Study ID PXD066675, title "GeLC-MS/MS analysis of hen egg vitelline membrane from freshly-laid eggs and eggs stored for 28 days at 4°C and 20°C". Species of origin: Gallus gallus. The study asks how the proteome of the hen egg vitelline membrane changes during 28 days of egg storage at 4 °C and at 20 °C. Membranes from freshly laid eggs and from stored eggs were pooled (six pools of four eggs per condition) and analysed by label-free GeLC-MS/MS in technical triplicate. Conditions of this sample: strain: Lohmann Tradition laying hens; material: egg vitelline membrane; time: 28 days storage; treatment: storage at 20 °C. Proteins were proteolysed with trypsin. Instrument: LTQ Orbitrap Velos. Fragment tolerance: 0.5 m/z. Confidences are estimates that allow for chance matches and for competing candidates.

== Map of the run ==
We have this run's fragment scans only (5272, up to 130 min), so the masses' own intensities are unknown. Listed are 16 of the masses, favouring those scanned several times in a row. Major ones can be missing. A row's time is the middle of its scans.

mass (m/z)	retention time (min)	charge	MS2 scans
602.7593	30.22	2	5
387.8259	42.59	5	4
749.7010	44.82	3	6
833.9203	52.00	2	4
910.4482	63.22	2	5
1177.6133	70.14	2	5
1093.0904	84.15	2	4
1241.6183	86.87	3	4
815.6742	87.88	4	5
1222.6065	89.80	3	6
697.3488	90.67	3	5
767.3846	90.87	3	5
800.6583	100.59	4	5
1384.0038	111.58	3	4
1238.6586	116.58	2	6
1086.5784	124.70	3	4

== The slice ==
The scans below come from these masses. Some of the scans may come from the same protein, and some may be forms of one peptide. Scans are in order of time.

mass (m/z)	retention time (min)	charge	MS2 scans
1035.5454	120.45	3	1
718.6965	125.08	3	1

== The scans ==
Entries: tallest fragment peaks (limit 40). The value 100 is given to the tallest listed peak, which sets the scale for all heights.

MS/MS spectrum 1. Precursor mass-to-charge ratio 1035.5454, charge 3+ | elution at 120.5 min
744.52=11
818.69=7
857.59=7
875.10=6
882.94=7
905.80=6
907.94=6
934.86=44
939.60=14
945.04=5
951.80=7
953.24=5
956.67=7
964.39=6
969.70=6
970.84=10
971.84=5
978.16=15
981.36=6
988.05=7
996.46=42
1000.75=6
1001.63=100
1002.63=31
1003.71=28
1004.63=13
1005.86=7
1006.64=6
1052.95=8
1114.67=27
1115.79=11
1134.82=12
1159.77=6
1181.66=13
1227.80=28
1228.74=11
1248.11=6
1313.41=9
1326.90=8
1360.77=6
Proposed peptide: M[Oxidation]KILELPYASGDLSMLVLLPDEVSGLER (0.85)
From: Ovalbumin-related protein Y (SERPINB14B, P01014)
Matched peaks: [(744.52, "b6+"), (939.60, "b17++"), (996.46, "b18++"), (1001.63, "y9+"), (1002.63, "y9+ isotope"), (1052.95, "b19++"), (1114.67, "y10+"), (1115.79, "y10+ isotope"), (1134.82, "a10+"), (1227.80, "y11+"), (1228.74, "y11+ isotope"), (1326.90, "y12+")]

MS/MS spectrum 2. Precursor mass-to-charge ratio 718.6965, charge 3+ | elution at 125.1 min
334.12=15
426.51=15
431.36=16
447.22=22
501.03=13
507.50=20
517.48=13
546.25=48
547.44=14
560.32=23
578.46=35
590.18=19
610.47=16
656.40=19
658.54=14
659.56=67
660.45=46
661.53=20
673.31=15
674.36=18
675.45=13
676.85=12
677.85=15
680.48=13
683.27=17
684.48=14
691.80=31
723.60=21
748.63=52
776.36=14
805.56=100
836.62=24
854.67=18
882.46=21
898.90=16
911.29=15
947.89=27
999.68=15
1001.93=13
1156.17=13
Proposed peptide: DW[Dioxidation]LVIPDAAAAYIYEAVNK (0.85)
From: Apovitellenin-1 (P02659)
Matched peaks: [(334.12, "b2+"), (431.36, "y4+"), (447.22, "b3+"), (507.50, "b9++"), (546.25, "b4+"), (547.44, "b4+ isotope"), (560.32, "y5+"), (578.46, "b11++"), (659.56, "b5+"), (723.60, "y6+"), (748.63, "y14++"), (836.62, "y7+"), (854.67, "y16++"), (911.29, "y17++"), (947.89, "b17++"), (999.68, "y8+")]

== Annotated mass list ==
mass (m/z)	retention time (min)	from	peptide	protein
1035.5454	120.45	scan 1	M[Oxidation]KILELPYASGDLSMLVLLPDEVSGLER	SERPINB14B
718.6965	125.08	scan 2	DW[Dioxidation]LVIPDAAAAYIYEAVNK	Apovitellenin-1 (P02659)